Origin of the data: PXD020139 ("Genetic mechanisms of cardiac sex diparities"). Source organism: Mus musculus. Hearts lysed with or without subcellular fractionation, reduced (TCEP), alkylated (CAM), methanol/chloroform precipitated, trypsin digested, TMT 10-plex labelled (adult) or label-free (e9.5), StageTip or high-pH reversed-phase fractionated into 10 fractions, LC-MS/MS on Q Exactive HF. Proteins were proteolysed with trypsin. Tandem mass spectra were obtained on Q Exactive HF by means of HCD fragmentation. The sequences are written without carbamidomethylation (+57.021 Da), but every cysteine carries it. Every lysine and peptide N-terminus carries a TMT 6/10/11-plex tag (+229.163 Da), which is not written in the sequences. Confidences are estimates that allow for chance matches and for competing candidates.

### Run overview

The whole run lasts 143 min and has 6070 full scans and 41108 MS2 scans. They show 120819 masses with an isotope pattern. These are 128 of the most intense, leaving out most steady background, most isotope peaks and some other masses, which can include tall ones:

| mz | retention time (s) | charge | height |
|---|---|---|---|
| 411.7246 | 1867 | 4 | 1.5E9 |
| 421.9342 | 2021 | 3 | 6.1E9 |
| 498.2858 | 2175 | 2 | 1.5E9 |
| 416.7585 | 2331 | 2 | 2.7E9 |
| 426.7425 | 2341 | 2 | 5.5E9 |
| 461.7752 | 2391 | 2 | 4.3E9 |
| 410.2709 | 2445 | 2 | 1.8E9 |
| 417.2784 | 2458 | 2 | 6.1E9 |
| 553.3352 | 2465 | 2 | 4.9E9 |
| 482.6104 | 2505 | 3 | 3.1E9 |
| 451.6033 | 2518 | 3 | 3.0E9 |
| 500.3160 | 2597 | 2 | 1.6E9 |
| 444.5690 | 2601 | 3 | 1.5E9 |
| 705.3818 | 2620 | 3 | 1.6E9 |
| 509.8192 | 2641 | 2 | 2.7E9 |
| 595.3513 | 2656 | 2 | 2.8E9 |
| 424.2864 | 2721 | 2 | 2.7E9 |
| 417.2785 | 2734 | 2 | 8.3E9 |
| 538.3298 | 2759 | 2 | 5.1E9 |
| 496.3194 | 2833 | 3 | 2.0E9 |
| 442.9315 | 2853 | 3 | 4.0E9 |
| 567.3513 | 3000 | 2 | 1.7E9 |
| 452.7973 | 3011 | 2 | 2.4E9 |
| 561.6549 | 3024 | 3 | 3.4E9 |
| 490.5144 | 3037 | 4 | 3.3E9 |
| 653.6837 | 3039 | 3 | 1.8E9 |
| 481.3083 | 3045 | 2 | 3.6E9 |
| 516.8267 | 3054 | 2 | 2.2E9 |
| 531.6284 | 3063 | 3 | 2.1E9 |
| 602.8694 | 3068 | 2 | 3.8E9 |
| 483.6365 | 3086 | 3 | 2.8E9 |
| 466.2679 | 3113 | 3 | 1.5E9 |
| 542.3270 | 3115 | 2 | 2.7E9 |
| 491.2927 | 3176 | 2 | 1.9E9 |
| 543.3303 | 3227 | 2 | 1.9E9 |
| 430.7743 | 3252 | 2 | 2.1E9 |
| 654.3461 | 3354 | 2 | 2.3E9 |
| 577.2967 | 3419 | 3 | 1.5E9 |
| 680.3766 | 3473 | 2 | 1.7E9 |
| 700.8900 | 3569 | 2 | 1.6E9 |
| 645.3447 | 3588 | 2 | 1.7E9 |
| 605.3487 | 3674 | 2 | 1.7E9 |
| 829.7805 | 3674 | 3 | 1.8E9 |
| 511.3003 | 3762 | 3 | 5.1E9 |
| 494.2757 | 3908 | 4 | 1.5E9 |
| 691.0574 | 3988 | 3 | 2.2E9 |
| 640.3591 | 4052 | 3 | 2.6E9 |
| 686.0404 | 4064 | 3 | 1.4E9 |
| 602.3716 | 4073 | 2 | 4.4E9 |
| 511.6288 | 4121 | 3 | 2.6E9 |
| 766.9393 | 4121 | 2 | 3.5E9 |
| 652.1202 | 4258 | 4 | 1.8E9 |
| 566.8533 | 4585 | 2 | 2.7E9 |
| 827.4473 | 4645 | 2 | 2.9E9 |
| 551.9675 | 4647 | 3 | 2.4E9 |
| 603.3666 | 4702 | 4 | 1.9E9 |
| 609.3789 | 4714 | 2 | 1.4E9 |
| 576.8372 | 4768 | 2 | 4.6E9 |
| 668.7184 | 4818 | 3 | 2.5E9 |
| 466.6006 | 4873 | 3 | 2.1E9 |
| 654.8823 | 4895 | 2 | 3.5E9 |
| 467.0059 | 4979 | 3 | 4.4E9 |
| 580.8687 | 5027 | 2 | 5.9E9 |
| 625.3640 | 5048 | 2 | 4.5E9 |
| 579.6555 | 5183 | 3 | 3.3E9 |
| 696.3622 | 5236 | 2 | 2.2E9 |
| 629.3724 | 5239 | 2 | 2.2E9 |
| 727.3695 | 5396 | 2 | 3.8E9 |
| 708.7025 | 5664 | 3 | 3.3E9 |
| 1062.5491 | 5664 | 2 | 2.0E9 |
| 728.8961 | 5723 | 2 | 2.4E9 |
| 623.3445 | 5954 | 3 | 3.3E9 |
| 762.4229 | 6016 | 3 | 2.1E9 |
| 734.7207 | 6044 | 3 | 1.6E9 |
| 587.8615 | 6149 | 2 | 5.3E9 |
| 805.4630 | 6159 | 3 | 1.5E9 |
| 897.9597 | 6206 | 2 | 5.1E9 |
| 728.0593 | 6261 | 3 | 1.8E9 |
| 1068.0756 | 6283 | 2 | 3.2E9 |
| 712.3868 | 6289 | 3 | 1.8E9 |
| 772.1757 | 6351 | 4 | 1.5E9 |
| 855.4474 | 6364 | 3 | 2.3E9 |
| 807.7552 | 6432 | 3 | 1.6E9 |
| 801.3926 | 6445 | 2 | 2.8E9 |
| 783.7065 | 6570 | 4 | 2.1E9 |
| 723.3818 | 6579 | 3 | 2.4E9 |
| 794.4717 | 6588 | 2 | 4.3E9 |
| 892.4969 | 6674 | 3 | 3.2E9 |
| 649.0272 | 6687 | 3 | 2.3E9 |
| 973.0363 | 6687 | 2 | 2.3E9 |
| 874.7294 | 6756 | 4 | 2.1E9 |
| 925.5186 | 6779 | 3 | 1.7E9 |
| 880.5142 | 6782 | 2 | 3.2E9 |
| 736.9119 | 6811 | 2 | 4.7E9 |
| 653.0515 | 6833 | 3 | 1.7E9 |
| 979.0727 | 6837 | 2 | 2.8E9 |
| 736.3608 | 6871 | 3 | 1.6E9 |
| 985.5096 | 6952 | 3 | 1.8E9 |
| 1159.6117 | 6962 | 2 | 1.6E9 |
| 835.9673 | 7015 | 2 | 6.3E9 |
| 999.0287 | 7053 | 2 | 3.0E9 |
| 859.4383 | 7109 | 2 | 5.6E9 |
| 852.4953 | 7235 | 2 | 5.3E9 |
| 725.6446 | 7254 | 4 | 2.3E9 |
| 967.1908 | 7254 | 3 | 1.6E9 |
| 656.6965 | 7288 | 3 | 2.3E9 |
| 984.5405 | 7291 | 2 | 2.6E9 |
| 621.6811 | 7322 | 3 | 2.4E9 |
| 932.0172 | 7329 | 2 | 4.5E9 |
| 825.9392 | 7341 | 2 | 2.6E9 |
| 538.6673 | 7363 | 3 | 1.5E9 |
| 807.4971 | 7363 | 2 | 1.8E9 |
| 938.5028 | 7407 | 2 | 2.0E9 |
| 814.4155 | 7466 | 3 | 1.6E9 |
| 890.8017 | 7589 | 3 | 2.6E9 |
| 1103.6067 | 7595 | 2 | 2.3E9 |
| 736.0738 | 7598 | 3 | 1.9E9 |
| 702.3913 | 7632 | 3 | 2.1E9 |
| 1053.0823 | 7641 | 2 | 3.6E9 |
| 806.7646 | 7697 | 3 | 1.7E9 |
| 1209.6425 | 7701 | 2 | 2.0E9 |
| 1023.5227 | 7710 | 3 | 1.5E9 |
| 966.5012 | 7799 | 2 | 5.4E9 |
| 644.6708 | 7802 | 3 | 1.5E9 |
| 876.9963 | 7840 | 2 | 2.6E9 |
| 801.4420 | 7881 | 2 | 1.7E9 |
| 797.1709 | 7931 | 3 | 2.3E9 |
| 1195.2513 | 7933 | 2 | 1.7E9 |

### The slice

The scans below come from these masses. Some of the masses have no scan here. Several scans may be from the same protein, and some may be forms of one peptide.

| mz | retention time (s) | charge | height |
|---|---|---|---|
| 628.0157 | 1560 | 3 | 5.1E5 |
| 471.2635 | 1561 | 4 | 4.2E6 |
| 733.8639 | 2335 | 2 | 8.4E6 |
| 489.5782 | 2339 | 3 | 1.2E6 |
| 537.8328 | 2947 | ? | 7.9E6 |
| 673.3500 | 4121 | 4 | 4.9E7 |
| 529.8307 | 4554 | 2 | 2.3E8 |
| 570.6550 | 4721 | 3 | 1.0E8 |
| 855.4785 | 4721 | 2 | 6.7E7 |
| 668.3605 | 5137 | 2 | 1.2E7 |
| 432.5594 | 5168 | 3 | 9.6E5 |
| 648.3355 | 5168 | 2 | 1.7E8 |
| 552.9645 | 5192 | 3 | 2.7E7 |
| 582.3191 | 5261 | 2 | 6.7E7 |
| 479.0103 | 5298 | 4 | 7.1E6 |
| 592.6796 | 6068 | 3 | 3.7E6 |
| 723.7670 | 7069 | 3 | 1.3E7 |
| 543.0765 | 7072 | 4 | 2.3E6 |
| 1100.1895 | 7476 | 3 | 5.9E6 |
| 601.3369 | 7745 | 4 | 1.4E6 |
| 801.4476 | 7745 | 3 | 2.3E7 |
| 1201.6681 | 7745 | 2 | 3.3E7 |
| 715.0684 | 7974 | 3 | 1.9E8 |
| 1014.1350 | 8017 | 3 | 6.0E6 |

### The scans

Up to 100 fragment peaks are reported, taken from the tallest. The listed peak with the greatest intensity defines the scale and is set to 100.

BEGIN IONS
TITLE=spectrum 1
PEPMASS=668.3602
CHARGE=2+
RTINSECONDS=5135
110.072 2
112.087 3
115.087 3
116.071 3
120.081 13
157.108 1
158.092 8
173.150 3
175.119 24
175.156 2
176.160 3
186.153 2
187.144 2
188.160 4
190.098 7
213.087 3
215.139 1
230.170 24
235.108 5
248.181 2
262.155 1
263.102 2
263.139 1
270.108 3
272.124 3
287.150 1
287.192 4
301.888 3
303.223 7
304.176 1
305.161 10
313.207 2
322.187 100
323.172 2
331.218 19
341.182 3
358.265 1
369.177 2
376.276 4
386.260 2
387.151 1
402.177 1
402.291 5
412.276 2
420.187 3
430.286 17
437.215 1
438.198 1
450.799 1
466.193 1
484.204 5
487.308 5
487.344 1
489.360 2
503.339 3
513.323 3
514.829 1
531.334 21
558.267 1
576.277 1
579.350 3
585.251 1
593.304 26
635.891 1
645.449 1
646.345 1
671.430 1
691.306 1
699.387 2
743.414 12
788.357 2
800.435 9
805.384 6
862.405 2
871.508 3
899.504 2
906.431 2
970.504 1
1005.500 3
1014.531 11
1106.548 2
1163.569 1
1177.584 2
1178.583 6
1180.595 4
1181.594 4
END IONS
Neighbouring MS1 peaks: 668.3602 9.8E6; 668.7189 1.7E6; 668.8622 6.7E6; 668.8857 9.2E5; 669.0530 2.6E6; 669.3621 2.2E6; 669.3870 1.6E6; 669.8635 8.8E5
What each peak is: 112.09 (immonium R-NH3) | 120.08 (immonium F) | 157.11 (y(1)-H2O+) | 158.09 (y(1)-NH3+) | 175.12 (y(1)+) | 213.09 (internal-PD) | 230.17 (whole tag) | 235.11 (internal-DF-CO) | 263.10 (internal-DF) | 270.11 (internal-PDG) | 272.12 (internal-DGV) | 303.22 (a(1)+) | 304.18 (y(2)-H2O+) | 305.16 (y(2)-NH3+) | 322.19 (y(2)+) | 331.22 (b(1)+) | 369.18 (internal-PDGV) | 387.15 (internal-DGVD) | 402.29 (a(2)+) | 412.28 (b(2)-H2O+) | 420.19 (y(3)-NH3+) | 430.29 (b(2)+) | 437.22 (y(3)+) | 484.20 (internal-PDGVD) | 503.34 (a(3)+) | 513.32 (b(3)-H2O+) | 531.33 (b(3)+) | 576.28 (y(5)-NH3+) | 593.30 (y(5)+) | 691.31 (y(6)-NH3+) | 743.41 (b(5)+) | 788.36 (y(7)-NH3+) | 800.44 (b(6)+) | 805.38 (y(7)+) | 871.51 (a(7)+) | 899.50 (b(7)+) | 906.43 (y(8)+) | 1005.50 (y(9)+) | 1014.53 (b(8)+)
What it could be:
1) TVTPDGVDFR	99%

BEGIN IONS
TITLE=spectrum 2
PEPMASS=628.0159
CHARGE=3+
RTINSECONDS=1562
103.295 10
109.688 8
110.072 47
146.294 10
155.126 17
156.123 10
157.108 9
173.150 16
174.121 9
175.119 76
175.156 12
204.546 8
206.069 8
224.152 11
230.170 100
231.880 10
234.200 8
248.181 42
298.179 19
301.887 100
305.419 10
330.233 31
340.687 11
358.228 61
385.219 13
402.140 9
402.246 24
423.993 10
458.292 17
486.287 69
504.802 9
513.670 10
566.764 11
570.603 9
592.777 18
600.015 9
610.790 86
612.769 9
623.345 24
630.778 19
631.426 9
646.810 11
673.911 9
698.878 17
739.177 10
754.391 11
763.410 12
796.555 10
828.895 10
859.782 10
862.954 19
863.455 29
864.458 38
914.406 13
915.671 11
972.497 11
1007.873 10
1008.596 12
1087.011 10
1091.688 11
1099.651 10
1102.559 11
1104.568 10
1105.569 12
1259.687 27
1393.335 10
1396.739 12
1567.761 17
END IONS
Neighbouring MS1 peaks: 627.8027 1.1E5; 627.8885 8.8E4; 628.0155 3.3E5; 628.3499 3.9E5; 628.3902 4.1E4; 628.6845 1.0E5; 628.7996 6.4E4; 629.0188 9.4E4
What each peak is: 110.07 (immonium H) | 157.11 (y(1)-H2O+) | 175.12 (y(1)+) | 230.17 (whole tag) | 330.23 (a(1)+) | 340.69 (b(4)++) | 358.23 (b(1)+) | 385.22 (y(3)-NH3+) | 402.25 (y(3)+) | 458.29 (a(2)+) | 486.29 (b(2)+) | 623.35 (b(3)+) | 698.88 (y(10)++) | 754.39 (y(11)-NH3++) | 1259.69 (y(9)+) | 1396.74 (y(10)+)
What it could be:
1) QQHGEANKENIR	98%

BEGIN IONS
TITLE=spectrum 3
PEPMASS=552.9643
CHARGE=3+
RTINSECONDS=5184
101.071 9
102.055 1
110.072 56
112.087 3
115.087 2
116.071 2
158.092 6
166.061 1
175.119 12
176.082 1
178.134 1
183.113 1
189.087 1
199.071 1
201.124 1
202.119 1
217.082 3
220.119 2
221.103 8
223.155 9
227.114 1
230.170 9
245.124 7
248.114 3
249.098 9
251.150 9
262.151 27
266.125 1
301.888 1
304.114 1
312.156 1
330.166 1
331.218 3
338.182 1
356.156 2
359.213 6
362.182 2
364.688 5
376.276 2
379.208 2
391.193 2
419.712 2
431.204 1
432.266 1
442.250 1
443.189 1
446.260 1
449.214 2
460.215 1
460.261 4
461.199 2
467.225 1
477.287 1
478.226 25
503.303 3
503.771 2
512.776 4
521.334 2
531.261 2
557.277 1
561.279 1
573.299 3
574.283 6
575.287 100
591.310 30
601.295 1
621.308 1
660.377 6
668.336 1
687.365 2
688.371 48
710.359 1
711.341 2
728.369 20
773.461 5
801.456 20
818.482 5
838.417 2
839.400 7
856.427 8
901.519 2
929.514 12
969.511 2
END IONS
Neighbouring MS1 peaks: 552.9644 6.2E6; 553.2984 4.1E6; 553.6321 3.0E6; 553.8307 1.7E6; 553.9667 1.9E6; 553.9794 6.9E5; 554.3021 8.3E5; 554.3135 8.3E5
What each peak is: 101.07 (immonium Q) | 102.06 (immonium E) | 110.07 (immonium H) | 112.09 (immonium R-NH3) | 158.09 (y(1)-NH3+) | 175.12 (y(1)+) | 183.11 (internal-LS-H2O) | 189.09 (internal-TD-CO) | 199.07 (internal-TD-H2O) | 201.12 (internal-LS) | 217.08 (internal-TD) | 223.16 (internal-HL-CO) | 230.17 (whole tag) | 245.12 (y(2)-NH3+) | 251.15 (internal-HL) | 262.15 (y(2)+) | 266.13 (internal-QH) | 304.11 (internal-SES) | 312.16 (internal-TDL-H2O) | 330.17 (internal-TDL) | 331.22 (a(1)+) | 338.18 (internal-HLS) | 359.21 (b(1)+) | 364.69 (y(6)++) | 379.21 (internal-LQH) | 391.19 (y(3)+) | 419.71 (y(7)-H2O++) | 432.27 (a(2)+) | 442.25 (b(2)-H2O+) | 460.22 (y(4)-H2O+) | 460.26 (b(2)+) | 461.20 (y(4)-NH3+) | 467.23 (internal-HLSE) | 478.23 (y(4)+) | 557.28 (b(3)-H2O+) | 573.30 (y(5)-H2O+) | 574.28 (y(5)-NH3+) | 575.29 (b(3)+) | 591.31 (y(5)+) | 660.38 (a(4)+) | 688.37 (b(4)+) | 710.36 (y(6)-H2O+) | 711.34 (y(6)-NH3+) | 728.37 (y(6)+) | 773.46 (a(5)+) | 801.46 (b(5)+) | 838.42 (y(7)-H2O+) | 839.40 (y(7)-NH3+) | 856.43 (y(7)+) | 901.52 (a(6)+) | 929.51 (b(6)+) | 969.51 (y(8)+)
What it could be:
1) ETDLLQHLSESR	99%

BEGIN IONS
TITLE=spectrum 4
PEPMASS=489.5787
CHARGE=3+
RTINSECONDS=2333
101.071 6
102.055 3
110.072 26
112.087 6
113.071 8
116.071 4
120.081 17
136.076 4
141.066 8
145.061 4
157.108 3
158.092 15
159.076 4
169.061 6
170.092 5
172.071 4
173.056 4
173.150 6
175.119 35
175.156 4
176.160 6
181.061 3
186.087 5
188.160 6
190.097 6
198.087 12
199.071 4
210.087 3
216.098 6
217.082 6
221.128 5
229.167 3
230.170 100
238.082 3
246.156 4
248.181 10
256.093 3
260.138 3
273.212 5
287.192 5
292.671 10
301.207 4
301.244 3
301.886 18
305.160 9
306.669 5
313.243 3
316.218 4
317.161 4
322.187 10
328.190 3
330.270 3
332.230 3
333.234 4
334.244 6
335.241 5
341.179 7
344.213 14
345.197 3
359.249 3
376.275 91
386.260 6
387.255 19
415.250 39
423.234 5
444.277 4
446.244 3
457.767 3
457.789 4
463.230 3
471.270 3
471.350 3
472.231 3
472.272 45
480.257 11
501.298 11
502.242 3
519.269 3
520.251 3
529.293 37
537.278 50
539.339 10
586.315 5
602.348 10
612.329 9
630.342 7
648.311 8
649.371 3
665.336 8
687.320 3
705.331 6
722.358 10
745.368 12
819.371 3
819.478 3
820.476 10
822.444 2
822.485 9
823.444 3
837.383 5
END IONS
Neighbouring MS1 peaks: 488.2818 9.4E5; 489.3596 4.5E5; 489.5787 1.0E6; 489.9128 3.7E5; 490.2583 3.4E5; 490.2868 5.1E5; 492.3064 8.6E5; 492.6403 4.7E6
What each peak is: 101.07 (immonium Q) | 112.09 (immonium R-NH3) | 120.08 (immonium F) | 141.07 (internal-GT-H2O) | 145.06 (internal-DG-CO) | 157.11 (y(1)-H2O+) | 158.09 (y(1)-NH3+) | 159.08 (internal-GT) | 173.06 (internal-DG) | 175.12 (y(1)+) | 186.09 (internal-GQ) | 198.09 (internal-GGT-H2O) | 199.07 (internal-TD-H2O) | 216.10 (internal-GGT) | 217.08 (internal-TD) | 230.17 (whole tag) | 260.14 (y(5)-H2O++) | 287.19 (b(1)+) | 305.16 (y(2)-NH3+) | 316.22 (a(2)+) | 322.19 (y(2)+) | 344.21 (b(2)+) | 387.26 (a(3)+) | 415.25 (b(3)+) | 423.23 (y(3)+) | 444.28 (a(4)+) | 463.23 (y(4)-NH3+) | 472.27 (b(4)+) | 480.26 (y(4)+) | 501.30 (a(5)+) | 519.27 (y(5)-H2O+) | 520.25 (y(5)-NH3+) | 529.29 (b(5)+) | 537.28 (y(5)+) | 602.35 (a(6)+) | 612.33 (b(6)-H2O+) | 630.34 (b(6)+) | 648.31 (y(6)-NH3+) | 665.34 (y(6)+) | 705.33 (y(7)-NH3+) | 722.36 (y(7)+) | 745.37 (b(7)+) | 819.37 (y(8)-H2O+) | 837.38 (y(8)+)
What it could be:
1) GGAGGTDGQGGTFR	99%

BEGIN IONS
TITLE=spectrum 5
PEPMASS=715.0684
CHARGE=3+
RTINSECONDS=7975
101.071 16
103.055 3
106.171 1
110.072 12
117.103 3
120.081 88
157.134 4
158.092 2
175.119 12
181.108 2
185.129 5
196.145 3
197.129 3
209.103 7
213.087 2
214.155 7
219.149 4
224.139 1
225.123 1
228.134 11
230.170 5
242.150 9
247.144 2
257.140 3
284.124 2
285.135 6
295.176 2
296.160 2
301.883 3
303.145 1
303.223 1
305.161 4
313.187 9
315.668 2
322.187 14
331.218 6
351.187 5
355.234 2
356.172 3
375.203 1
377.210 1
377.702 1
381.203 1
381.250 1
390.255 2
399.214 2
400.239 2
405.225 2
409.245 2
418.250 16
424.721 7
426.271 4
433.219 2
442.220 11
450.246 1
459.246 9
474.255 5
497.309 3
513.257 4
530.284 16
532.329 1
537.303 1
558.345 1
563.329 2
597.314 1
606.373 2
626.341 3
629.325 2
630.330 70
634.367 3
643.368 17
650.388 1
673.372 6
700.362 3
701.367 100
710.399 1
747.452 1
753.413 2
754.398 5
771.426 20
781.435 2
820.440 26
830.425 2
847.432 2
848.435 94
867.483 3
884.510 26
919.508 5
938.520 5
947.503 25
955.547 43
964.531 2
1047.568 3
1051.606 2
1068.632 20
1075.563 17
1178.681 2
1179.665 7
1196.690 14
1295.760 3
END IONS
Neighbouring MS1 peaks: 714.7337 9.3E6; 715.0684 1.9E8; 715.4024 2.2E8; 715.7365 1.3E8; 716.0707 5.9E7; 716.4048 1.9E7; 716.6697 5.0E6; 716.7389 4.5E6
What each peak is: 101.07 (immonium Q) | 110.07 (immonium H) | 120.08 (immonium F) | 157.13 (internal-IA-CO) | 158.09 (y(1)-NH3+) | 175.12 (y(1)+) | 181.11 (internal-AH-CO) | 185.13 (internal-IA) | 209.10 (internal-AH) | 213.09 (internal-PD) | 214.16 (internal-QI-CO) | 219.15 (internal-FV-CO) | 228.13 (internal-VQ) | 230.17 (whole tag) | 242.15 (internal-QI) | 247.14 (internal-FV) | 257.14 (internal-HF-CO) | 284.12 (internal-PDA) | 285.14 (internal-HF) | 303.22 (a(1)+) | 305.16 (y(2)-NH3+) | 313.19 (internal-QIA) | 322.19 (y(2)+) | 331.22 (b(1)+) | 355.23 (internal-LQL) | 356.17 (internal-AHF) | 375.20 (internal-FVQ) | 377.70 (y(6)-NH3++) | 390.26 (a(2)+) | 400.24 (b(2)-H2O+) | 418.25 (b(2)+) | 426.27 (internal-QIAL) | 442.22 (y(3)-NH3+) | 450.25 (internal-QLAH) | 459.25 (y(3)+) | 513.26 (y(4)-NH3+) | 530.28 (y(4)+) | 626.34 (y(5)-NH3+) | 630.33 (b(4)+) | 643.37 (y(5)+) | 673.37 (a(5)+) | 701.37 (b(5)+) | 754.40 (y(6)-NH3+) | 771.43 (y(6)+) | 820.44 (a(6)+) | 830.43 (b(6)-H2O+) | 848.44 (b(6)+) | 867.48 (y(7)-NH3+) | 884.51 (y(7)+) | 919.51 (a(7)+) | 938.52 (y(8)-NH3+) | 947.50 (b(7)+) | 955.55 (y(8)+) | 1047.57 (a(8)+) | 1051.61 (y(9)-NH3+) | 1068.63 (y(9)+) | 1075.56 (b(8)+) | 1179.67 (y(10)-NH3+) | 1196.69 (y(10)+) | 1295.76 (y(11)+)
What it could be:
1) TSPDAFVQIALQLAHFR	99%

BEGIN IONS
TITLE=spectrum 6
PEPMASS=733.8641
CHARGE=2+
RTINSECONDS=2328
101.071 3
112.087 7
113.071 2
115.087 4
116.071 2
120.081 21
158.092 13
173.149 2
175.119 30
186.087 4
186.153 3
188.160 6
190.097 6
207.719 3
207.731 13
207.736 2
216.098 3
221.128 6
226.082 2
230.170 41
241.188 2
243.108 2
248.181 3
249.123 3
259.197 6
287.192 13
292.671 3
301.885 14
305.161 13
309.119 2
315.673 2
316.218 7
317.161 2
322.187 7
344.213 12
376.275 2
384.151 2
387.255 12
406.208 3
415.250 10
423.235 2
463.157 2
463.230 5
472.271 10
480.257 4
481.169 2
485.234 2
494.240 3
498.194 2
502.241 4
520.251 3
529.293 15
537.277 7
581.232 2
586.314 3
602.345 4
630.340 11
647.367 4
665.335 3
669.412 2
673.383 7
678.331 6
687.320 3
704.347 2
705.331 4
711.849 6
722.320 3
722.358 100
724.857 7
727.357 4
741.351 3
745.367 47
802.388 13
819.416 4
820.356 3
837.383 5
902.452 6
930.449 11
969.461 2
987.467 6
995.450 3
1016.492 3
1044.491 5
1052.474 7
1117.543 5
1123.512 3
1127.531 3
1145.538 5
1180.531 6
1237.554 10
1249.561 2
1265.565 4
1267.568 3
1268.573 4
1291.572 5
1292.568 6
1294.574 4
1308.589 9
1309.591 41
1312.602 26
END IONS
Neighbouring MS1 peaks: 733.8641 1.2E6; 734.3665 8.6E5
Same neutral mass as scan 4, at another charge and at about the same time. Recurring here: scan 4's y(1)+, y(2)+, y(3)+, y(4)+, y(5)+, y(6)+, y(7)+ and y(8)+.
What each peak is: 101.07 (immonium Q) | 112.09 (immonium R-NH3) | 120.08 (immonium F) | 158.09 (y(1)-NH3+) | 175.12 (y(1)+) | 186.09 (internal-GQ) | 216.10 (internal-GGT) | 221.13 (internal-TF-CO) | 230.17 (whole tag) | 243.11 (internal-GQG) | 249.12 (internal-TF) | 259.20 (a(1)+) | 287.19 (b(1)+) | 305.16 (y(2)-NH3+) | 316.22 (a(2)+) | 322.19 (y(2)+) | 344.21 (b(2)+) | 387.26 (a(3)+) | 406.21 (y(3)-NH3+) | 415.25 (b(3)+) | 423.24 (y(3)+) | 463.23 (y(4)-NH3+) | 472.27 (b(4)+) | 480.26 (y(4)+) | 520.25 (y(5)-NH3+) | 529.29 (b(5)+) | 537.28 (y(5)+) | 602.35 (a(6)+) | 630.34 (b(6)+) | 665.34 (y(6)+) | 704.35 (y(7)-H2O+) | 705.33 (y(7)-NH3+) | 722.36 (y(7)+) | 724.86 (precursor-H2O++) | 727.36 (b(7)-H2O+) | 745.37 (b(7)+) | 802.39 (b(8)+) | 820.36 (y(8)-NH3+) | 837.38 (y(8)+) | 902.45 (a(9)+) | 930.45 (b(9)+) | 969.46 (b(10)-H2O+) | 987.47 (b(10)+) | 995.45 (y(10)+) | 1016.49 (a(11)+) | 1044.49 (b(11)+) | 1052.47 (y(11)+) | 1117.54 (a(12)+) | 1123.51 (y(12)+) | 1127.53 (b(12)-H2O+) | 1145.54 (b(12)+) | 1180.53 (y(13)+)
What it could be:
1) GGAGGTDGQGGTFR	99%

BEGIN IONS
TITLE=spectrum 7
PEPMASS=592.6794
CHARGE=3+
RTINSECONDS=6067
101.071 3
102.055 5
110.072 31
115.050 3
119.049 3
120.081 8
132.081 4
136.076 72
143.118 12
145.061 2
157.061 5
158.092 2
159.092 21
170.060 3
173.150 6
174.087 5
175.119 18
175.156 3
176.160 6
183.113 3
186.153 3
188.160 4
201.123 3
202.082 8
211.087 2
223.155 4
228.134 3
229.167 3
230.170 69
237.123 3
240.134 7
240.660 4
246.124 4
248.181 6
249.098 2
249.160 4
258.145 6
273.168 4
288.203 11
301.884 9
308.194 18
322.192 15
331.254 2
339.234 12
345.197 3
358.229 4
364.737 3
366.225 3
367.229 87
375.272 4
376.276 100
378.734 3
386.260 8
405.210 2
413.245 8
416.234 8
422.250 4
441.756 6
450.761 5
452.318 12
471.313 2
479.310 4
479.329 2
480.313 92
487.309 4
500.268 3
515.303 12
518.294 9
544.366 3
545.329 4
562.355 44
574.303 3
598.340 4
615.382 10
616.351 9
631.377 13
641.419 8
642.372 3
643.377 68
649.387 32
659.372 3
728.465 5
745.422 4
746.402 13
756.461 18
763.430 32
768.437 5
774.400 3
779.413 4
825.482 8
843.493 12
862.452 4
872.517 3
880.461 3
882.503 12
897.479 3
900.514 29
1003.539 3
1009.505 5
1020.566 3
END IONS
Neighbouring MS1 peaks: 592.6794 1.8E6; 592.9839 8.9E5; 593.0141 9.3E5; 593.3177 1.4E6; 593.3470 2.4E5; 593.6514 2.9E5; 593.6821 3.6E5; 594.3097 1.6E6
What each peak is: 110.07 (immonium H) | 136.08 (immonium Y) | 145.06 (internal-SG) | 159.09 (immonium W) | 174.09 (internal-NS-CO) | 183.11 (internal-LS-H2O) | 201.12 (internal-LS) | 202.08 (internal-NS) | 228.13 (internal-IN) | 230.17 (whole tag) | 240.13 (internal-LSG-H2O) | 240.66 (b(2)++) | 258.15 (internal-LSG) | 273.17 (y(2)-NH3++) | 322.19 (b(3)++) | 339.23 (a(1)+) | 367.23 (b(1)+) | 376.28 (y(1)+) | 378.73 (b(4)++) | 413.25 (b(5)-H2O++) | 422.25 (b(5)++) | 441.76 (b(6)-H2O++) | 450.76 (b(6)++) | 452.32 (a(2)+) | 480.31 (b(2)+) | 545.33 (y(2)-NH3+) | 562.36 (y(2)+) | 615.38 (a(3)+) | 631.38 (y(3)-H2O+) | 643.38 (b(3)+) | 649.39 (y(3)+) | 728.47 (a(4)+) | 745.42 (y(4)-H2O+) | 746.40 (y(4)-NH3+) | 756.46 (b(4)+) | 763.43 (y(4)+) | 825.48 (b(5)-H2O+) | 843.49 (b(5)+) | 872.52 (a(6)+) | 882.50 (b(6)-H2O+) | 900.51 (b(6)+) | 1003.54 (y(7)-NH3+) | 1020.57 (y(7)+)
What it could be:
1) HIYLSGINSWK	99%

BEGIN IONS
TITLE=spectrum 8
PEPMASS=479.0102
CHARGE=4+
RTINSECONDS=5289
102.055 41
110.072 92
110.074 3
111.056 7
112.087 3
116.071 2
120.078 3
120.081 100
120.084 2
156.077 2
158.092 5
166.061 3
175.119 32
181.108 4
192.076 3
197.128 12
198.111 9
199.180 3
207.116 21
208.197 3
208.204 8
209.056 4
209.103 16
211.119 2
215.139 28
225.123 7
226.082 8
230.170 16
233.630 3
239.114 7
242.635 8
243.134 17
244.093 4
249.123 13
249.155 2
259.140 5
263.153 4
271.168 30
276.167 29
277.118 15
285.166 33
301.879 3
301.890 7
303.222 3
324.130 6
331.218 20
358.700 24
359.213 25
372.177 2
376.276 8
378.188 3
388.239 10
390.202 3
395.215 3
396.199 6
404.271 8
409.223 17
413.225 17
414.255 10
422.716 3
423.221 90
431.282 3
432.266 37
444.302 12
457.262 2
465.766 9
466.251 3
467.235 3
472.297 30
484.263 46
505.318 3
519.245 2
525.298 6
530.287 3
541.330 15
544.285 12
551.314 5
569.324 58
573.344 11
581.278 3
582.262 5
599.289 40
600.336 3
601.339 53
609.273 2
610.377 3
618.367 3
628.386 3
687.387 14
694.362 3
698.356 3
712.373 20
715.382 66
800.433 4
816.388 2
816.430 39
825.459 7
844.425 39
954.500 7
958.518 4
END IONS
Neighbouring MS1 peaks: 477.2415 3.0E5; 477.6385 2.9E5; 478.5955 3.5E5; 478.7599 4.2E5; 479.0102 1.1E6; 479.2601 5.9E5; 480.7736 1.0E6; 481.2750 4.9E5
What each peak is: 102.06 (immonium E) | 110.07 (immonium H) | 112.09 (immonium R-NH3) | 120.08 (immonium F) | 158.09 (y(1)-NH3+) | 175.12 (y(1)+) | 181.11 (internal-AH-CO) | 198.11 (y(3)-H2O++) | 207.12 (y(3)++) | 209.10 (internal-AH) | 211.12 (internal-TH-CO) | 215.14 (internal-EI-CO) | 225.12 (internal-EI-H2O) | 230.17 (whole tag) | 233.63 (y(4)-H2O++) | 239.11 (internal-TH) | 242.64 (y(4)++) | 243.13 (internal-EI) | 249.12 (internal-FE-CO) | 259.14 (y(2)-NH3+) | 276.17 (y(2)+) | 277.12 (internal-FE) | 285.17 (b(3)++) | 303.22 (a(1)+) | 324.13 (internal-DAH) | 331.22 (b(1)+) | 358.70 (b(4)++) | 372.18 (internal-EIE) | 390.20 (internal-FEI) | 395.22 (y(3)-H2O+) | 396.20 (y(3)-NH3+) | 404.27 (a(2)+) | 413.23 (y(3)+) | 414.26 (b(2)-H2O+) | 423.22 (b(5)++) | 432.27 (b(2)+) | 466.25 (y(4)-H2O+) | 467.24 (y(4)-NH3+) | 484.26 (y(4)+) | 519.25 (internal-FEIE) | 541.33 (a(3)+) | 544.29 (b(7)++) | 551.31 (b(3)-H2O+) | 569.32 (b(3)+) | 581.28 (y(5)-H2O+) | 582.26 (y(5)-NH3+) | 599.29 (y(5)+) | 694.36 (y(6)-H2O+) | 712.37 (y(6)+) | 825.46 (y(7)+) | 954.50 (y(8)+) | 958.52 (b(6)+)
What it could be:
1) TTHFEIEILDAHTR as its M+1 isotope	99%

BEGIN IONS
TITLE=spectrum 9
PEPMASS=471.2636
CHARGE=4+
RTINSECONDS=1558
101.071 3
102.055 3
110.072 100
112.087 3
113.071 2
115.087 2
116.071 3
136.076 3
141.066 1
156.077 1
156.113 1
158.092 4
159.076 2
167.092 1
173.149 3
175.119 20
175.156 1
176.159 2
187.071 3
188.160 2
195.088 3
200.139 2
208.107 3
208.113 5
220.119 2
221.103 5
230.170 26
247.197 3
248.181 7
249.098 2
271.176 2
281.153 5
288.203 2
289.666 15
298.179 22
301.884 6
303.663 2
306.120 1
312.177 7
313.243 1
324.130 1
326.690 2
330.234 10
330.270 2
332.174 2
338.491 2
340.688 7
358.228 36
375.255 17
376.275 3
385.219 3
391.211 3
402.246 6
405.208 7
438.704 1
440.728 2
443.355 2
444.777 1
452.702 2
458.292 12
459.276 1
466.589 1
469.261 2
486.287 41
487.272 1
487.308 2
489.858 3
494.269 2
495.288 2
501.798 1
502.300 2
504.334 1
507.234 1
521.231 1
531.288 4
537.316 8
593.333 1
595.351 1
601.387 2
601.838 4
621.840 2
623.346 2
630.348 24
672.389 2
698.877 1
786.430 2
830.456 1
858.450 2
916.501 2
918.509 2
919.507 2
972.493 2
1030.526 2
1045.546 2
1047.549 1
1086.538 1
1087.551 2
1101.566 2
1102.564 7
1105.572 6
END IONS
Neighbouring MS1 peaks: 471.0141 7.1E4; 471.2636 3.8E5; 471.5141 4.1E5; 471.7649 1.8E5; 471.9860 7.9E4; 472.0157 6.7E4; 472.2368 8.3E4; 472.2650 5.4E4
The same neutral mass as scan 2, in a different charge state and at about the same time. Recurring here: that scan's b(1)+, b(2)+, b(3)+, b(4)++, y(1)+, y(3)+ and y(10)++.
What each peak is: 101.07 (immonium Q) | 102.06 (immonium E) | 110.07 (immonium H) | 112.09 (immonium R-NH3) | 158.09 (y(1)-NH3+) | 159.08 (internal-GE-CO) | 167.09 (internal-HG-CO) | 175.12 (y(1)+) | 187.07 (internal-GE) | 195.09 (internal-HG) | 230.17 (whole tag) | 271.18 (y(2)-NH3+) | 288.20 (y(2)+) | 303.66 (b(3)-NH3++) | 306.12 (internal-HGE-H2O) | 312.18 (b(3)++) | 324.13 (internal-HGE) | 330.23 (a(1)+) | 332.17 (b(4)-NH3++) | 340.69 (b(4)++) | 358.23 (b(1)+) | 385.22 (y(3)-NH3+) | 402.25 (y(3)+) | 405.21 (b(5)++) | 440.73 (b(6)++) | 444.78 (y(5)++) | 458.29 (a(2)+) | 469.26 (b(2)-NH3+) | 486.29 (b(2)+) | 487.31 (internal-KE) | 494.27 (b(9)+++) | 501.80 (y(6)++) | 531.29 (y(4)+) | 537.32 (y(7)++) | 595.35 (a(3)+) | 601.84 (y(8)++) | 621.84 (y(9)-NH3++) | 623.35 (b(3)+) | 630.35 (y(9)++) | 672.39 (internal-EANK) | 698.88 (y(10)++)
What it could be:
1) QQHGEANKENIR	99%

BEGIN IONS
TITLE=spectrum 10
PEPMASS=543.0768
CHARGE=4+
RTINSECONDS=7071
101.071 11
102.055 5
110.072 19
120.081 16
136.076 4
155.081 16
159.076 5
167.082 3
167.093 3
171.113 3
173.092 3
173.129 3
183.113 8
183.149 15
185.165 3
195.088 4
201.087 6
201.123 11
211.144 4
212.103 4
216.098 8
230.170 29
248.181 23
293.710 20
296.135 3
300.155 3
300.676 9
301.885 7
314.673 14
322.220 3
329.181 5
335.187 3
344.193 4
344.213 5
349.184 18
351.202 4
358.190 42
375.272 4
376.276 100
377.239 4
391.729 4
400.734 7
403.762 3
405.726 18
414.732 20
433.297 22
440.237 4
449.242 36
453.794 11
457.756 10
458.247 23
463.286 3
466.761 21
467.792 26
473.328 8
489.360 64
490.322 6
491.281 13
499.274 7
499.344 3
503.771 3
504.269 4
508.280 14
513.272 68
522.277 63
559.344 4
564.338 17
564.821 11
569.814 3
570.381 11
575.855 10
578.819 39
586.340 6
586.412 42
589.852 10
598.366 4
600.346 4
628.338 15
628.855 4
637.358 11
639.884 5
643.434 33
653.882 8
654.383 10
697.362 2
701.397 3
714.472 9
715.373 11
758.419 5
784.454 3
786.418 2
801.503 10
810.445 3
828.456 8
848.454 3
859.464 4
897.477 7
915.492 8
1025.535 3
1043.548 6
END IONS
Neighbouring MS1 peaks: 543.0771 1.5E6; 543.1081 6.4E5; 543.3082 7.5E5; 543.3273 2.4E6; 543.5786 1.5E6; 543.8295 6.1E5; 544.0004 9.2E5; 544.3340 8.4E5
What each peak is: 101.07 (immonium Q) | 110.07 (immonium H) | 120.08 (immonium F) | 155.08 (internal-GP) | 159.08 (internal-SA) | 173.13 (internal-SL-CO) | 183.11 (internal-SL-H2O) | 183.15 (internal-PL-CO) | 201.12 (internal-SL) | 211.14 (internal-PL) | 216.10 (internal-SQ) | 230.17 (whole tag) | 293.71 (y(3)++) | 314.67 (b(3)++) | 322.22 (y(4)++) | 329.18 (internal-LSQ) | 344.21 (b(1)+) | 349.18 (b(4)-H2O++) | 358.19 (b(4)++) | 376.28 (y(1)+) | 405.73 (b(5)-H2O++) | 414.73 (b(5)++) | 449.24 (b(6)-H2O++) | 458.25 (b(6)++) | 463.29 (a(2)+) | 489.36 (y(2)+) | 491.28 (b(2)+) | 513.27 (b(7)-H2O++) | 522.28 (b(7)++) | 569.81 (b(8)-H2O++) | 578.82 (b(8)++) | 586.41 (y(3)+) | 600.35 (a(3)+) | 628.34 (b(3)+) | 643.43 (y(4)+) | 697.36 (b(4)-H2O+) | 714.47 (y(5)+) | 715.37 (b(4)+) | 801.50 (y(6)+) | 810.45 (b(5)-H2O+) | 828.46 (b(5)+) | 897.48 (b(6)-H2O+) | 915.49 (b(6)+) | 1025.54 (b(7)-H2O+) | 1043.55 (b(7)+)
What it could be:
1) NFHSLSQLVLSAGPLK	99%

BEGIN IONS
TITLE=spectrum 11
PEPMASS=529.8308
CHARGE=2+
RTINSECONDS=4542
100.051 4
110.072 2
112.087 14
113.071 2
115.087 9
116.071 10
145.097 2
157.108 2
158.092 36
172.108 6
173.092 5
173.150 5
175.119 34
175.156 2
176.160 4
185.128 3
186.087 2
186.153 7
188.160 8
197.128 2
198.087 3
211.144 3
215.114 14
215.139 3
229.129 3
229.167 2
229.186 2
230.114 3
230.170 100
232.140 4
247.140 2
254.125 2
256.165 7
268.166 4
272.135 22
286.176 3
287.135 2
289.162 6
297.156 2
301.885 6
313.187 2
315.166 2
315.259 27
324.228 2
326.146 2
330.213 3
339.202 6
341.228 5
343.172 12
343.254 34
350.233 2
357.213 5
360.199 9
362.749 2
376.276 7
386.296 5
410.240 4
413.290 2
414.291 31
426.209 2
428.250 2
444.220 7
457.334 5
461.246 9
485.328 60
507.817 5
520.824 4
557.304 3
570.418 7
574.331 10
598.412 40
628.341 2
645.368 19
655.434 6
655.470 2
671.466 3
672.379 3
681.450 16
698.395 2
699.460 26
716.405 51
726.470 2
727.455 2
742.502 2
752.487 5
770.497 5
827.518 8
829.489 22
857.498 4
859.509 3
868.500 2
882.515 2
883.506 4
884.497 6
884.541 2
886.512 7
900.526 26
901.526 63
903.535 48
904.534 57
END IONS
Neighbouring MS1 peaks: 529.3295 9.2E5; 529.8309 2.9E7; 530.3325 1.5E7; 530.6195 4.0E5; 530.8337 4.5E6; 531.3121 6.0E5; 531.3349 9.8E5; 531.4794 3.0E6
What each peak is: 112.09 (immonium R-NH3) | 145.10 (internal-TA-CO) | 157.11 (y(1)-H2O+) | 158.09 (y(1)-NH3+) | 173.09 (internal-TA) | 175.12 (y(1)+) | 185.13 (internal-AL) | 186.09 (internal-AGG) | 197.13 (internal-LT-H2O) | 215.11 (y(2)-NH3+) | 215.14 (internal-LT) | 230.11 (internal-TAG) | 230.17 (whole tag) | 232.14 (y(2)+) | 256.17 (internal-AAL) | 268.17 (internal-ALT-H2O) | 272.14 (y(3)-NH3+) | 286.18 (internal-ALT) | 287.14 (internal-TAGG) | 289.16 (y(3)+) | 315.26 (a(1)+) | 343.17 (y(4)-NH3+) | 343.25 (b(1)+) | 357.21 (internal-AALT) | 360.20 (y(4)+) | 386.30 (a(2)+) | 414.29 (b(2)+) | 444.22 (y(5)-NH3+) | 457.33 (a(3)+) | 461.25 (y(5)+) | 485.33 (b(3)+) | 520.82 (precursor-H2O++) | 557.30 (y(6)-NH3+) | 570.42 (a(4)+) | 574.33 (y(6)+) | 598.41 (b(4)+) | 628.34 (y(7)-NH3+) | 645.37 (y(7)+) | 671.47 (a(5)+) | 681.45 (b(5)-H2O+) | 698.40 (y(8)-H2O+) | 699.46 (b(5)+) | 716.41 (y(8)+) | 742.50 (a(6)+) | 752.49 (b(6)-H2O+) | 770.50 (b(6)+) | 827.52 (b(7)+) | 884.54 (b(8)+)
What it could be:
1) LAALTAGGR	99%

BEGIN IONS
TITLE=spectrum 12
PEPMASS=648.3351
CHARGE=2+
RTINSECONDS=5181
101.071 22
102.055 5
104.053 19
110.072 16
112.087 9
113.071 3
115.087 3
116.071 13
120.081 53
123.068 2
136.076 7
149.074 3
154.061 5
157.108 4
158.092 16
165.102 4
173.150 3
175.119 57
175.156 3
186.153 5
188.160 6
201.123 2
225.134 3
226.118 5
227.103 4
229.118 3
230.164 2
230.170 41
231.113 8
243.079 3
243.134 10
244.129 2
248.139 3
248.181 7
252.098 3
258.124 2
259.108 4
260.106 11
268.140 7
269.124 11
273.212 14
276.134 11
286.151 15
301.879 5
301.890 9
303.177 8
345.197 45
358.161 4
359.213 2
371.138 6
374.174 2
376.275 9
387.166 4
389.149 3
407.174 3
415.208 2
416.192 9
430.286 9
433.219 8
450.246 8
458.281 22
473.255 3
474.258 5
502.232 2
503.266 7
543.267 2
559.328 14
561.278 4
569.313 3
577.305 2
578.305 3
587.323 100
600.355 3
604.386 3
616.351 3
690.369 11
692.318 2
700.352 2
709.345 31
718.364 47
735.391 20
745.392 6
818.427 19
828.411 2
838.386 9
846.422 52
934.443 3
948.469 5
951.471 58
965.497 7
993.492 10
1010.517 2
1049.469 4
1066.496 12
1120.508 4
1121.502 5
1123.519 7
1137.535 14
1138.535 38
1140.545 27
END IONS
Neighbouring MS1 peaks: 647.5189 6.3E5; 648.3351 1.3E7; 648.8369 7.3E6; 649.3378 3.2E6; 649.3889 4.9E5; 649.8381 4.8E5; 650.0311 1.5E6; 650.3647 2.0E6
What each peak is: 101.07 (immonium Q) | 102.06 (immonium E) | 104.05 (immonium M) | 112.09 (immonium R-NH3) | 120.08 (immonium F) | 157.11 (y(1)-H2O+) | 158.09 (y(1)-NH3+) | 175.12 (y(1)+) | 230.17 (whole tag) | 243.13 (internal-LE) | 248.14 (internal-QF-CO) | 260.11 (internal-MQ) | 276.13 (internal-QF) | 286.15 (y(2)-NH3+) | 303.18 (y(2)+) | 345.20 (b(1)+) | 371.14 (internal-EMQ-H2O) | 374.17 (internal-LEM) | 389.15 (internal-EMQ) | 407.17 (internal-MQF) | 430.29 (a(2)+) | 433.22 (y(3)-NH3+) | 450.25 (y(3)+) | 458.28 (b(2)+) | 502.23 (internal-LEMQ) | 559.33 (a(3)+) | 561.28 (y(4)-NH3+) | 569.31 (b(3)-H2O+) | 578.31 (y(4)+) | 587.32 (b(3)+) | 690.37 (a(4)+) | 692.32 (y(5)-NH3+) | 700.35 (b(4)-H2O+) | 709.35 (y(5)+) | 718.36 (b(4)+) | 818.43 (a(5)+) | 828.41 (b(5)-H2O+) | 838.39 (y(6)+) | 846.42 (b(5)+) | 934.44 (y(7)-NH3+) | 951.47 (y(7)+) | 965.50 (a(6)+) | 993.49 (b(6)+)
What it could be:
1) DLEMQFQR	99%

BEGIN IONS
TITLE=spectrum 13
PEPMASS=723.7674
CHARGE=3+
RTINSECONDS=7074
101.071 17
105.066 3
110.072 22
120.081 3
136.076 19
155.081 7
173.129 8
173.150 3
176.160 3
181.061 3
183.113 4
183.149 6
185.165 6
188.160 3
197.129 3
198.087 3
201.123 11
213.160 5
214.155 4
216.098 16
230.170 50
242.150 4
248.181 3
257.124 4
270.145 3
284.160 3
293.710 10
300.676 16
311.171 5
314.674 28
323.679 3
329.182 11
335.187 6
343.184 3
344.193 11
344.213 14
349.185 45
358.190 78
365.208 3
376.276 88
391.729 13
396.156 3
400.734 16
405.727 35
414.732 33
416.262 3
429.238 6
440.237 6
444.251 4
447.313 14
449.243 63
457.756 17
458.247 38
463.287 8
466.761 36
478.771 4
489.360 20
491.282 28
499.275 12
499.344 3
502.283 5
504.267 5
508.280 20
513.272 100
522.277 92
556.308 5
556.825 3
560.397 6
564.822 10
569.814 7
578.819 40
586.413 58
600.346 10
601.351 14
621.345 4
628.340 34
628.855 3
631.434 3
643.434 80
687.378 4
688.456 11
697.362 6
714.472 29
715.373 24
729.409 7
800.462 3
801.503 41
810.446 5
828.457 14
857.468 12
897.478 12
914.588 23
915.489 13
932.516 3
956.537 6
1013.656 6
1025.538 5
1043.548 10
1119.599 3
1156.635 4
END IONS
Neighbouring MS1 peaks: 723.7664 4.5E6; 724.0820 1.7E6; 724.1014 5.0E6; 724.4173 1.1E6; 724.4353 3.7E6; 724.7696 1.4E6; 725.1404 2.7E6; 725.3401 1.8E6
The same neutral mass as scan 10, in a different charge state and at about the same time. Recurring here: that scan's b(8)++, y(1)+, y(2)+, y(3)+, y(3)++, y(4)+, y(5)+ and y(6)+.
What each peak is: 101.07 (immonium Q) | 110.07 (immonium H) | 120.08 (immonium F) | 155.08 (internal-GP) | 173.13 (internal-SL-CO) | 183.11 (internal-SL-H2O) | 185.17 (internal-LV-CO) | 198.09 (internal-SQ-H2O) | 201.12 (internal-SL) | 213.16 (internal-LV) | 214.16 (internal-QL-CO) | 216.10 (internal-SQ) | 230.17 (whole tag) | 242.15 (internal-QL) | 293.71 (y(3)++) | 311.17 (internal-LSQ-H2O) | 314.67 (b(3)++) | 329.18 (internal-LSQ) | 344.21 (b(1)+) | 349.19 (b(4)-H2O++) | 358.19 (b(4)++) | 376.28 (y(1)+) | 405.73 (b(5)-H2O++) | 414.73 (b(5)++) | 449.24 (b(6)-H2O++) | 458.25 (b(6)++) | 463.29 (a(2)+) | 489.36 (y(2)+) | 491.28 (b(2)+) | 513.27 (b(7)-H2O++) | 522.28 (b(7)++) | 569.81 (b(8)-H2O++) | 578.82 (b(8)++) | 586.41 (y(3)+) | 600.35 (a(3)+) | 628.34 (b(3)+) | 643.43 (y(4)+) | 687.38 (a(4)+) | 697.36 (b(4)-H2O+) | 714.47 (y(5)+) | 715.37 (b(4)+) | 800.46 (a(5)+) | 801.50 (y(6)+) | 810.45 (b(5)-H2O+) | 828.46 (b(5)+) | 897.48 (b(6)-H2O+) | 914.59 (y(7)+) | 915.49 (b(6)+) | 1013.66 (y(8)+) | 1025.54 (b(7)-H2O+) | 1043.55 (b(7)+) | 1156.64 (b(8)+)
What it could be:
1) NFHSLSQLVLSAGPLK	99%
Another precursor seems to contribute: GQSVQQVYYSIGALAK (3+), giving 447.31 (y(2)+) | 502.28 (b(3)+) | 560.40 (y(3)+) | 601.35 (b(4)+) | 631.43 (y(4)+) | 688.46 (y(5)+) | 729.41 (b(5)+) | 857.47 (b(6)+) | 956.54 (b(7)+) | 1119.60 (b(8)+)

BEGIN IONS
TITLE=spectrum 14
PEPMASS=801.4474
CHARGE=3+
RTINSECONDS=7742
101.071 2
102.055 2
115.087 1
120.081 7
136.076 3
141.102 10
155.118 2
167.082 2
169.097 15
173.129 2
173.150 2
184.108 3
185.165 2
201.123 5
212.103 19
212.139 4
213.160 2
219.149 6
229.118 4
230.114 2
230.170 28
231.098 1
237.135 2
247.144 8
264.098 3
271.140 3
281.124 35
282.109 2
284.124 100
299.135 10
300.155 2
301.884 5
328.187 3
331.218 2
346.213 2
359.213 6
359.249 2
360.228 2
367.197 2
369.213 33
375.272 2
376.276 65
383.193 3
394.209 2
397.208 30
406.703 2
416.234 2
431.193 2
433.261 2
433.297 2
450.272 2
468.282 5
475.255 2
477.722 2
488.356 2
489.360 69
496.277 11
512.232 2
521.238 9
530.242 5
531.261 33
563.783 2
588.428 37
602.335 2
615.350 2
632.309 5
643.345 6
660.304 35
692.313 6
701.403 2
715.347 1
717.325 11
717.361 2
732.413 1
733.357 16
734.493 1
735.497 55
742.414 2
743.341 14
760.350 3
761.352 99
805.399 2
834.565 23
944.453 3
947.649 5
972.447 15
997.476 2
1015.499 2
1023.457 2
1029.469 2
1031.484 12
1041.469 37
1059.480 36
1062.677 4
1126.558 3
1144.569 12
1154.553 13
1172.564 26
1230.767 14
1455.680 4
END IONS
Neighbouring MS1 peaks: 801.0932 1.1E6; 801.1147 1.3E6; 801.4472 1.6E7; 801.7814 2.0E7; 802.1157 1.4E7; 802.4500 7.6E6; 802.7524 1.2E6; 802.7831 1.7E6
What each peak is: 102.06 (immonium E) | 120.08 (immonium F) | 141.10 (internal-PA-CO) | 169.10 (internal-PA) | 173.13 (internal-SI-CO) | 184.11 (internal-PN-CO) | 185.17 (internal-IV-CO) | 201.12 (internal-SI) | 212.10 (internal-PN) | 213.16 (internal-IV) | 219.15 (internal-VF-CO) | 229.12 (internal-DI) | 230.17 (whole tag) | 231.10 (internal-ET) | 247.14 (internal-VF) | 281.12 (internal-PNS-H2O) | 284.12 (internal-PAD) | 299.14 (internal-PNS) | 300.16 (internal-ADI) | 328.19 (internal-DIV) | 331.22 (a(1)+) | 346.21 (internal-VFV) | 359.21 (b(1)+) | 359.25 (y(1)-NH3+) | 360.23 (internal-IVF) | 369.21 (internal-SIPA) | 376.28 (y(1)+) | 397.21 (internal-IPAD) | 416.23 (b(2)+) | 475.26 (internal-DIVF) | 489.36 (y(2)+) | 496.28 (internal-PADIV) | 531.26 (b(3)+) | 588.43 (y(3)+) | 632.31 (a(4)+) | 643.35 (internal-PADIVF) | 660.30 (b(4)+) | 733.36 (a(5)+) | 735.50 (y(4)+) | 743.34 (b(5)-H2O+) | 761.35 (b(5)+) | 834.57 (y(5)+) | 944.45 (a(7)+) | 947.65 (y(6)+) | 972.45 (b(7)+) | 1031.48 (a(8)+) | 1041.47 (b(8)-H2O+) | 1059.48 (b(8)+) | 1062.68 (y(7)+) | 1144.57 (a(9)+) | 1154.55 (b(9)-H2O+) | 1172.56 (b(9)+) | 1230.77 (y(9)+) | 1455.68 (b(12)+)
What it could be:
1) EGDETPNSIPADIVFVIK	99%

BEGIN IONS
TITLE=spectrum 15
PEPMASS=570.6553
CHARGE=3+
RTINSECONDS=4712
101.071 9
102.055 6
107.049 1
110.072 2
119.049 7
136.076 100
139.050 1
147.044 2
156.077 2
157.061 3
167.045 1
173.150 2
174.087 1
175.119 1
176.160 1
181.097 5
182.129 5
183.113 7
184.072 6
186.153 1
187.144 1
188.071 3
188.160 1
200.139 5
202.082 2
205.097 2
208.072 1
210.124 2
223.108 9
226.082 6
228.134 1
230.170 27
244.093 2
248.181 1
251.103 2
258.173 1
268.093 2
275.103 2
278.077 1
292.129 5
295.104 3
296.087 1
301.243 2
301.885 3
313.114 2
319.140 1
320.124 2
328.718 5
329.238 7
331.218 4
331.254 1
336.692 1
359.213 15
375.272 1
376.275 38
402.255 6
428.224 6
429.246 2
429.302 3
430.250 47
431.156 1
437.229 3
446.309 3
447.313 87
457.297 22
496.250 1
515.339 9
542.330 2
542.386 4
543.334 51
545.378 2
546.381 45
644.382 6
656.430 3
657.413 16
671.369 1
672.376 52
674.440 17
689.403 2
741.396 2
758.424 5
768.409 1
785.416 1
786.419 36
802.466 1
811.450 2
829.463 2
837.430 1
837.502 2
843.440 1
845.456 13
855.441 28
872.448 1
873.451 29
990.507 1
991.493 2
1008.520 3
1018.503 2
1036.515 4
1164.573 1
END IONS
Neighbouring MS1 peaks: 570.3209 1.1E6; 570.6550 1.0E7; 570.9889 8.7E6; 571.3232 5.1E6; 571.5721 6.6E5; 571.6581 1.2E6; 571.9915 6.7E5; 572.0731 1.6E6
What each peak is: 101.07 (immonium Q) | 102.06 (immonium E) | 136.08 (immonium Y) | 174.09 (internal-NS-CO) | 184.07 (internal-NS-H2O) | 200.14 (internal-QV-CO) | 202.08 (internal-NS) | 223.11 (internal-SY-CO) | 226.08 (internal-EN-H2O) | 228.13 (internal-QV) | 230.17 (whole tag) | 244.09 (internal-EN) | 251.10 (internal-SY) | 292.13 (internal-YQ) | 331.22 (a(1)+) | 359.21 (b(1)+) | 376.28 (y(1)+) | 402.26 (a(2)+) | 429.30 (y(2)-H2O+) | 430.25 (b(2)+) | 447.31 (y(2)+) | 515.34 (a(3)+) | 543.33 (b(3)+) | 546.38 (y(3)+) | 644.38 (a(4)+) | 656.43 (y(4)-H2O+) | 657.41 (y(4)-NH3+) | 672.38 (b(4)+) | 674.44 (y(4)+) | 758.42 (a(5)+) | 768.41 (b(5)-H2O+) | 786.42 (b(5)+) | 837.50 (y(5)+) | 845.46 (a(6)+) | 855.44 (b(6)-H2O+) | 873.45 (b(6)+) | 1008.52 (a(7)+) | 1018.50 (b(7)-H2O+) | 1036.52 (b(7)+) | 1164.57 (b(8)+)
What it could be:
1) EAIENSYQVAK	99%

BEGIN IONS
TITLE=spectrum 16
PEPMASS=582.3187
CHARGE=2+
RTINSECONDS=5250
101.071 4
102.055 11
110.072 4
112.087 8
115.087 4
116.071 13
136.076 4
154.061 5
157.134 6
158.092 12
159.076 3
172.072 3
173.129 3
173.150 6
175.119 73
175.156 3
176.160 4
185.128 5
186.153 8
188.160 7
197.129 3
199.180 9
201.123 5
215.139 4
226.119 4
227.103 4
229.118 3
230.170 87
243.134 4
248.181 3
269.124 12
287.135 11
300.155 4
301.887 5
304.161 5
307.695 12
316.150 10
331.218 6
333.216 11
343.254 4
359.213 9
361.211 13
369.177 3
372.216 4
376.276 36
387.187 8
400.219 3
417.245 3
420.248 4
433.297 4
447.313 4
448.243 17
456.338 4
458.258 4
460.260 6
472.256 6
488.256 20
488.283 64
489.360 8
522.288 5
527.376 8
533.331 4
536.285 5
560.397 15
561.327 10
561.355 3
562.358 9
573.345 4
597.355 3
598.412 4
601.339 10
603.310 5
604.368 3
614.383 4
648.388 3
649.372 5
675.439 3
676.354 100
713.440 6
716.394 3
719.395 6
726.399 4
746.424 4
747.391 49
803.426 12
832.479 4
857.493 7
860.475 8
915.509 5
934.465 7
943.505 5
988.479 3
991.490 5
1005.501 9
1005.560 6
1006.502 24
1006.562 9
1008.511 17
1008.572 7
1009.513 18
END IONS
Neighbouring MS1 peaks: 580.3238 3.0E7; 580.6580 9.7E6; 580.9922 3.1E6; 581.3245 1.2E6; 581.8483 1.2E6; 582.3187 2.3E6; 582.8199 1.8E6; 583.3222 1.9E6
What each peak is: 102.06 (immonium E) | 112.09 (immonium R-NH3) | 158.09 (y(1)-NH3+) | 175.12 (y(1)+) | 230.17 (whole tag) | 287.14 (y(2)-NH3+) | 300.16 (internal-LDA) | 304.16 (y(2)+) | 316.15 (internal-SLD) | 333.22 (a(1)+) | 361.21 (b(1)+) | 387.19 (internal-SLDA) | 400.22 (y(3)-NH3+) | 417.25 (y(3)+) | 420.25 (a(2)+) | 448.24 (b(2)+) | 488.28 (y(4)+) | 533.33 (a(3)+) | 561.33 (b(3)+) | 603.31 (y(5)+) | 676.35 (b(4)+) | 716.39 (y(6)+) | 719.40 (a(5)+) | 747.39 (b(5)+) | 803.43 (y(7)+) | 832.48 (a(6)+) | 860.48 (b(6)+)
What it could be:
1) MSLDAIER	99%

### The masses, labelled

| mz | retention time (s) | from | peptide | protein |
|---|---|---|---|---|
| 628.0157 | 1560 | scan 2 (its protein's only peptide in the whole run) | QQHGEANKENIR | Bcas2 (rests on one peptide) |
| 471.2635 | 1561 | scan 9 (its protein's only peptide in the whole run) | QQHGEANKENIR | Bcas2 (rests on one peptide) |
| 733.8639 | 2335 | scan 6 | GGAGGTDGQGGTFR | Dnajb4 |
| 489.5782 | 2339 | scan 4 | GGAGGTDGQGGTFR | Dnajb4 |
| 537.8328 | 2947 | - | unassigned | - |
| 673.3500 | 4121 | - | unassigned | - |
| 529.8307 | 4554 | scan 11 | LAALTAGGR | Cpt1b |
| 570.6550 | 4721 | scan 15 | EAIENSYQVAK | Cpt1b |
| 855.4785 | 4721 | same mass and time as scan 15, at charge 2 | EAIENSYQVAK | Cpt1b |
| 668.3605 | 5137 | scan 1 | TVTPDGVDFR | Cpt1b |
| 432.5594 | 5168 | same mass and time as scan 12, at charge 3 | DLEMQFQR | Cpt1b |
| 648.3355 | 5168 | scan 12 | DLEMQFQR | Cpt1b |
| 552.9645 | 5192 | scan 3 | ETDLLQHLSESR | Cpt1b |
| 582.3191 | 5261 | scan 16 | MSLDAIER | Cpt1b |
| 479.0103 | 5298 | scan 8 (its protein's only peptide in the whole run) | TTHFEIEILDAHTR as its M+1 isotope | Tecrl (rests on one peptide) |
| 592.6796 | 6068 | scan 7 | HIYLSGINSWK | Cpt1b |
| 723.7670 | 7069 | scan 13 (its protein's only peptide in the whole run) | NFHSLSQLVLSAGPLK | Tecrl (rests on one peptide) |
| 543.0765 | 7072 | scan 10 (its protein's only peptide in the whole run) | NFHSLSQLVLSAGPLK | Tecrl (rests on one peptide) |
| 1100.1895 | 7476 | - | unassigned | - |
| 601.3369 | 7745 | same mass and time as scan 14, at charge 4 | EGDETPNSIPADIVFVIK | Dnajb4 |
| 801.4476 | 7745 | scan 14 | EGDETPNSIPADIVFVIK | Dnajb4 |
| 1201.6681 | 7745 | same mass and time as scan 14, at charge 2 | EGDETPNSIPADIVFVIK | Dnajb4 |
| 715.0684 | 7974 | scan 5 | TSPDAFVQIALQLAHFR | Cpt1b |
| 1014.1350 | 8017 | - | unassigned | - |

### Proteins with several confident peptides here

- Scans 1, 3, 5, 7, 11, 12, 15 and 16: 8 peptides of Carnitine O-palmitoyltransferase 1, muscle isoform (Cpt1b, Q924X2). These scans cover residues 13-22, 30-40, 322-333, 359-366, 381-389, 407-414, 528-538 and 564-580 of its 772 residues.
- Scans 4, 6 and 14: 2 peptides of DnaJ homolog subfamily B member 4 (Dnajb4, Q9D832). These scans cover residues 74-87 and 219-236 of its 337 residues.
- Scans 8, 10 and 13: 2 peptides of Trans-2,3-enoyl-CoA reductase-like (Tecrl, Q8BFZ1). These scans cover residues 30-45 and 55-68 of its 361 residues.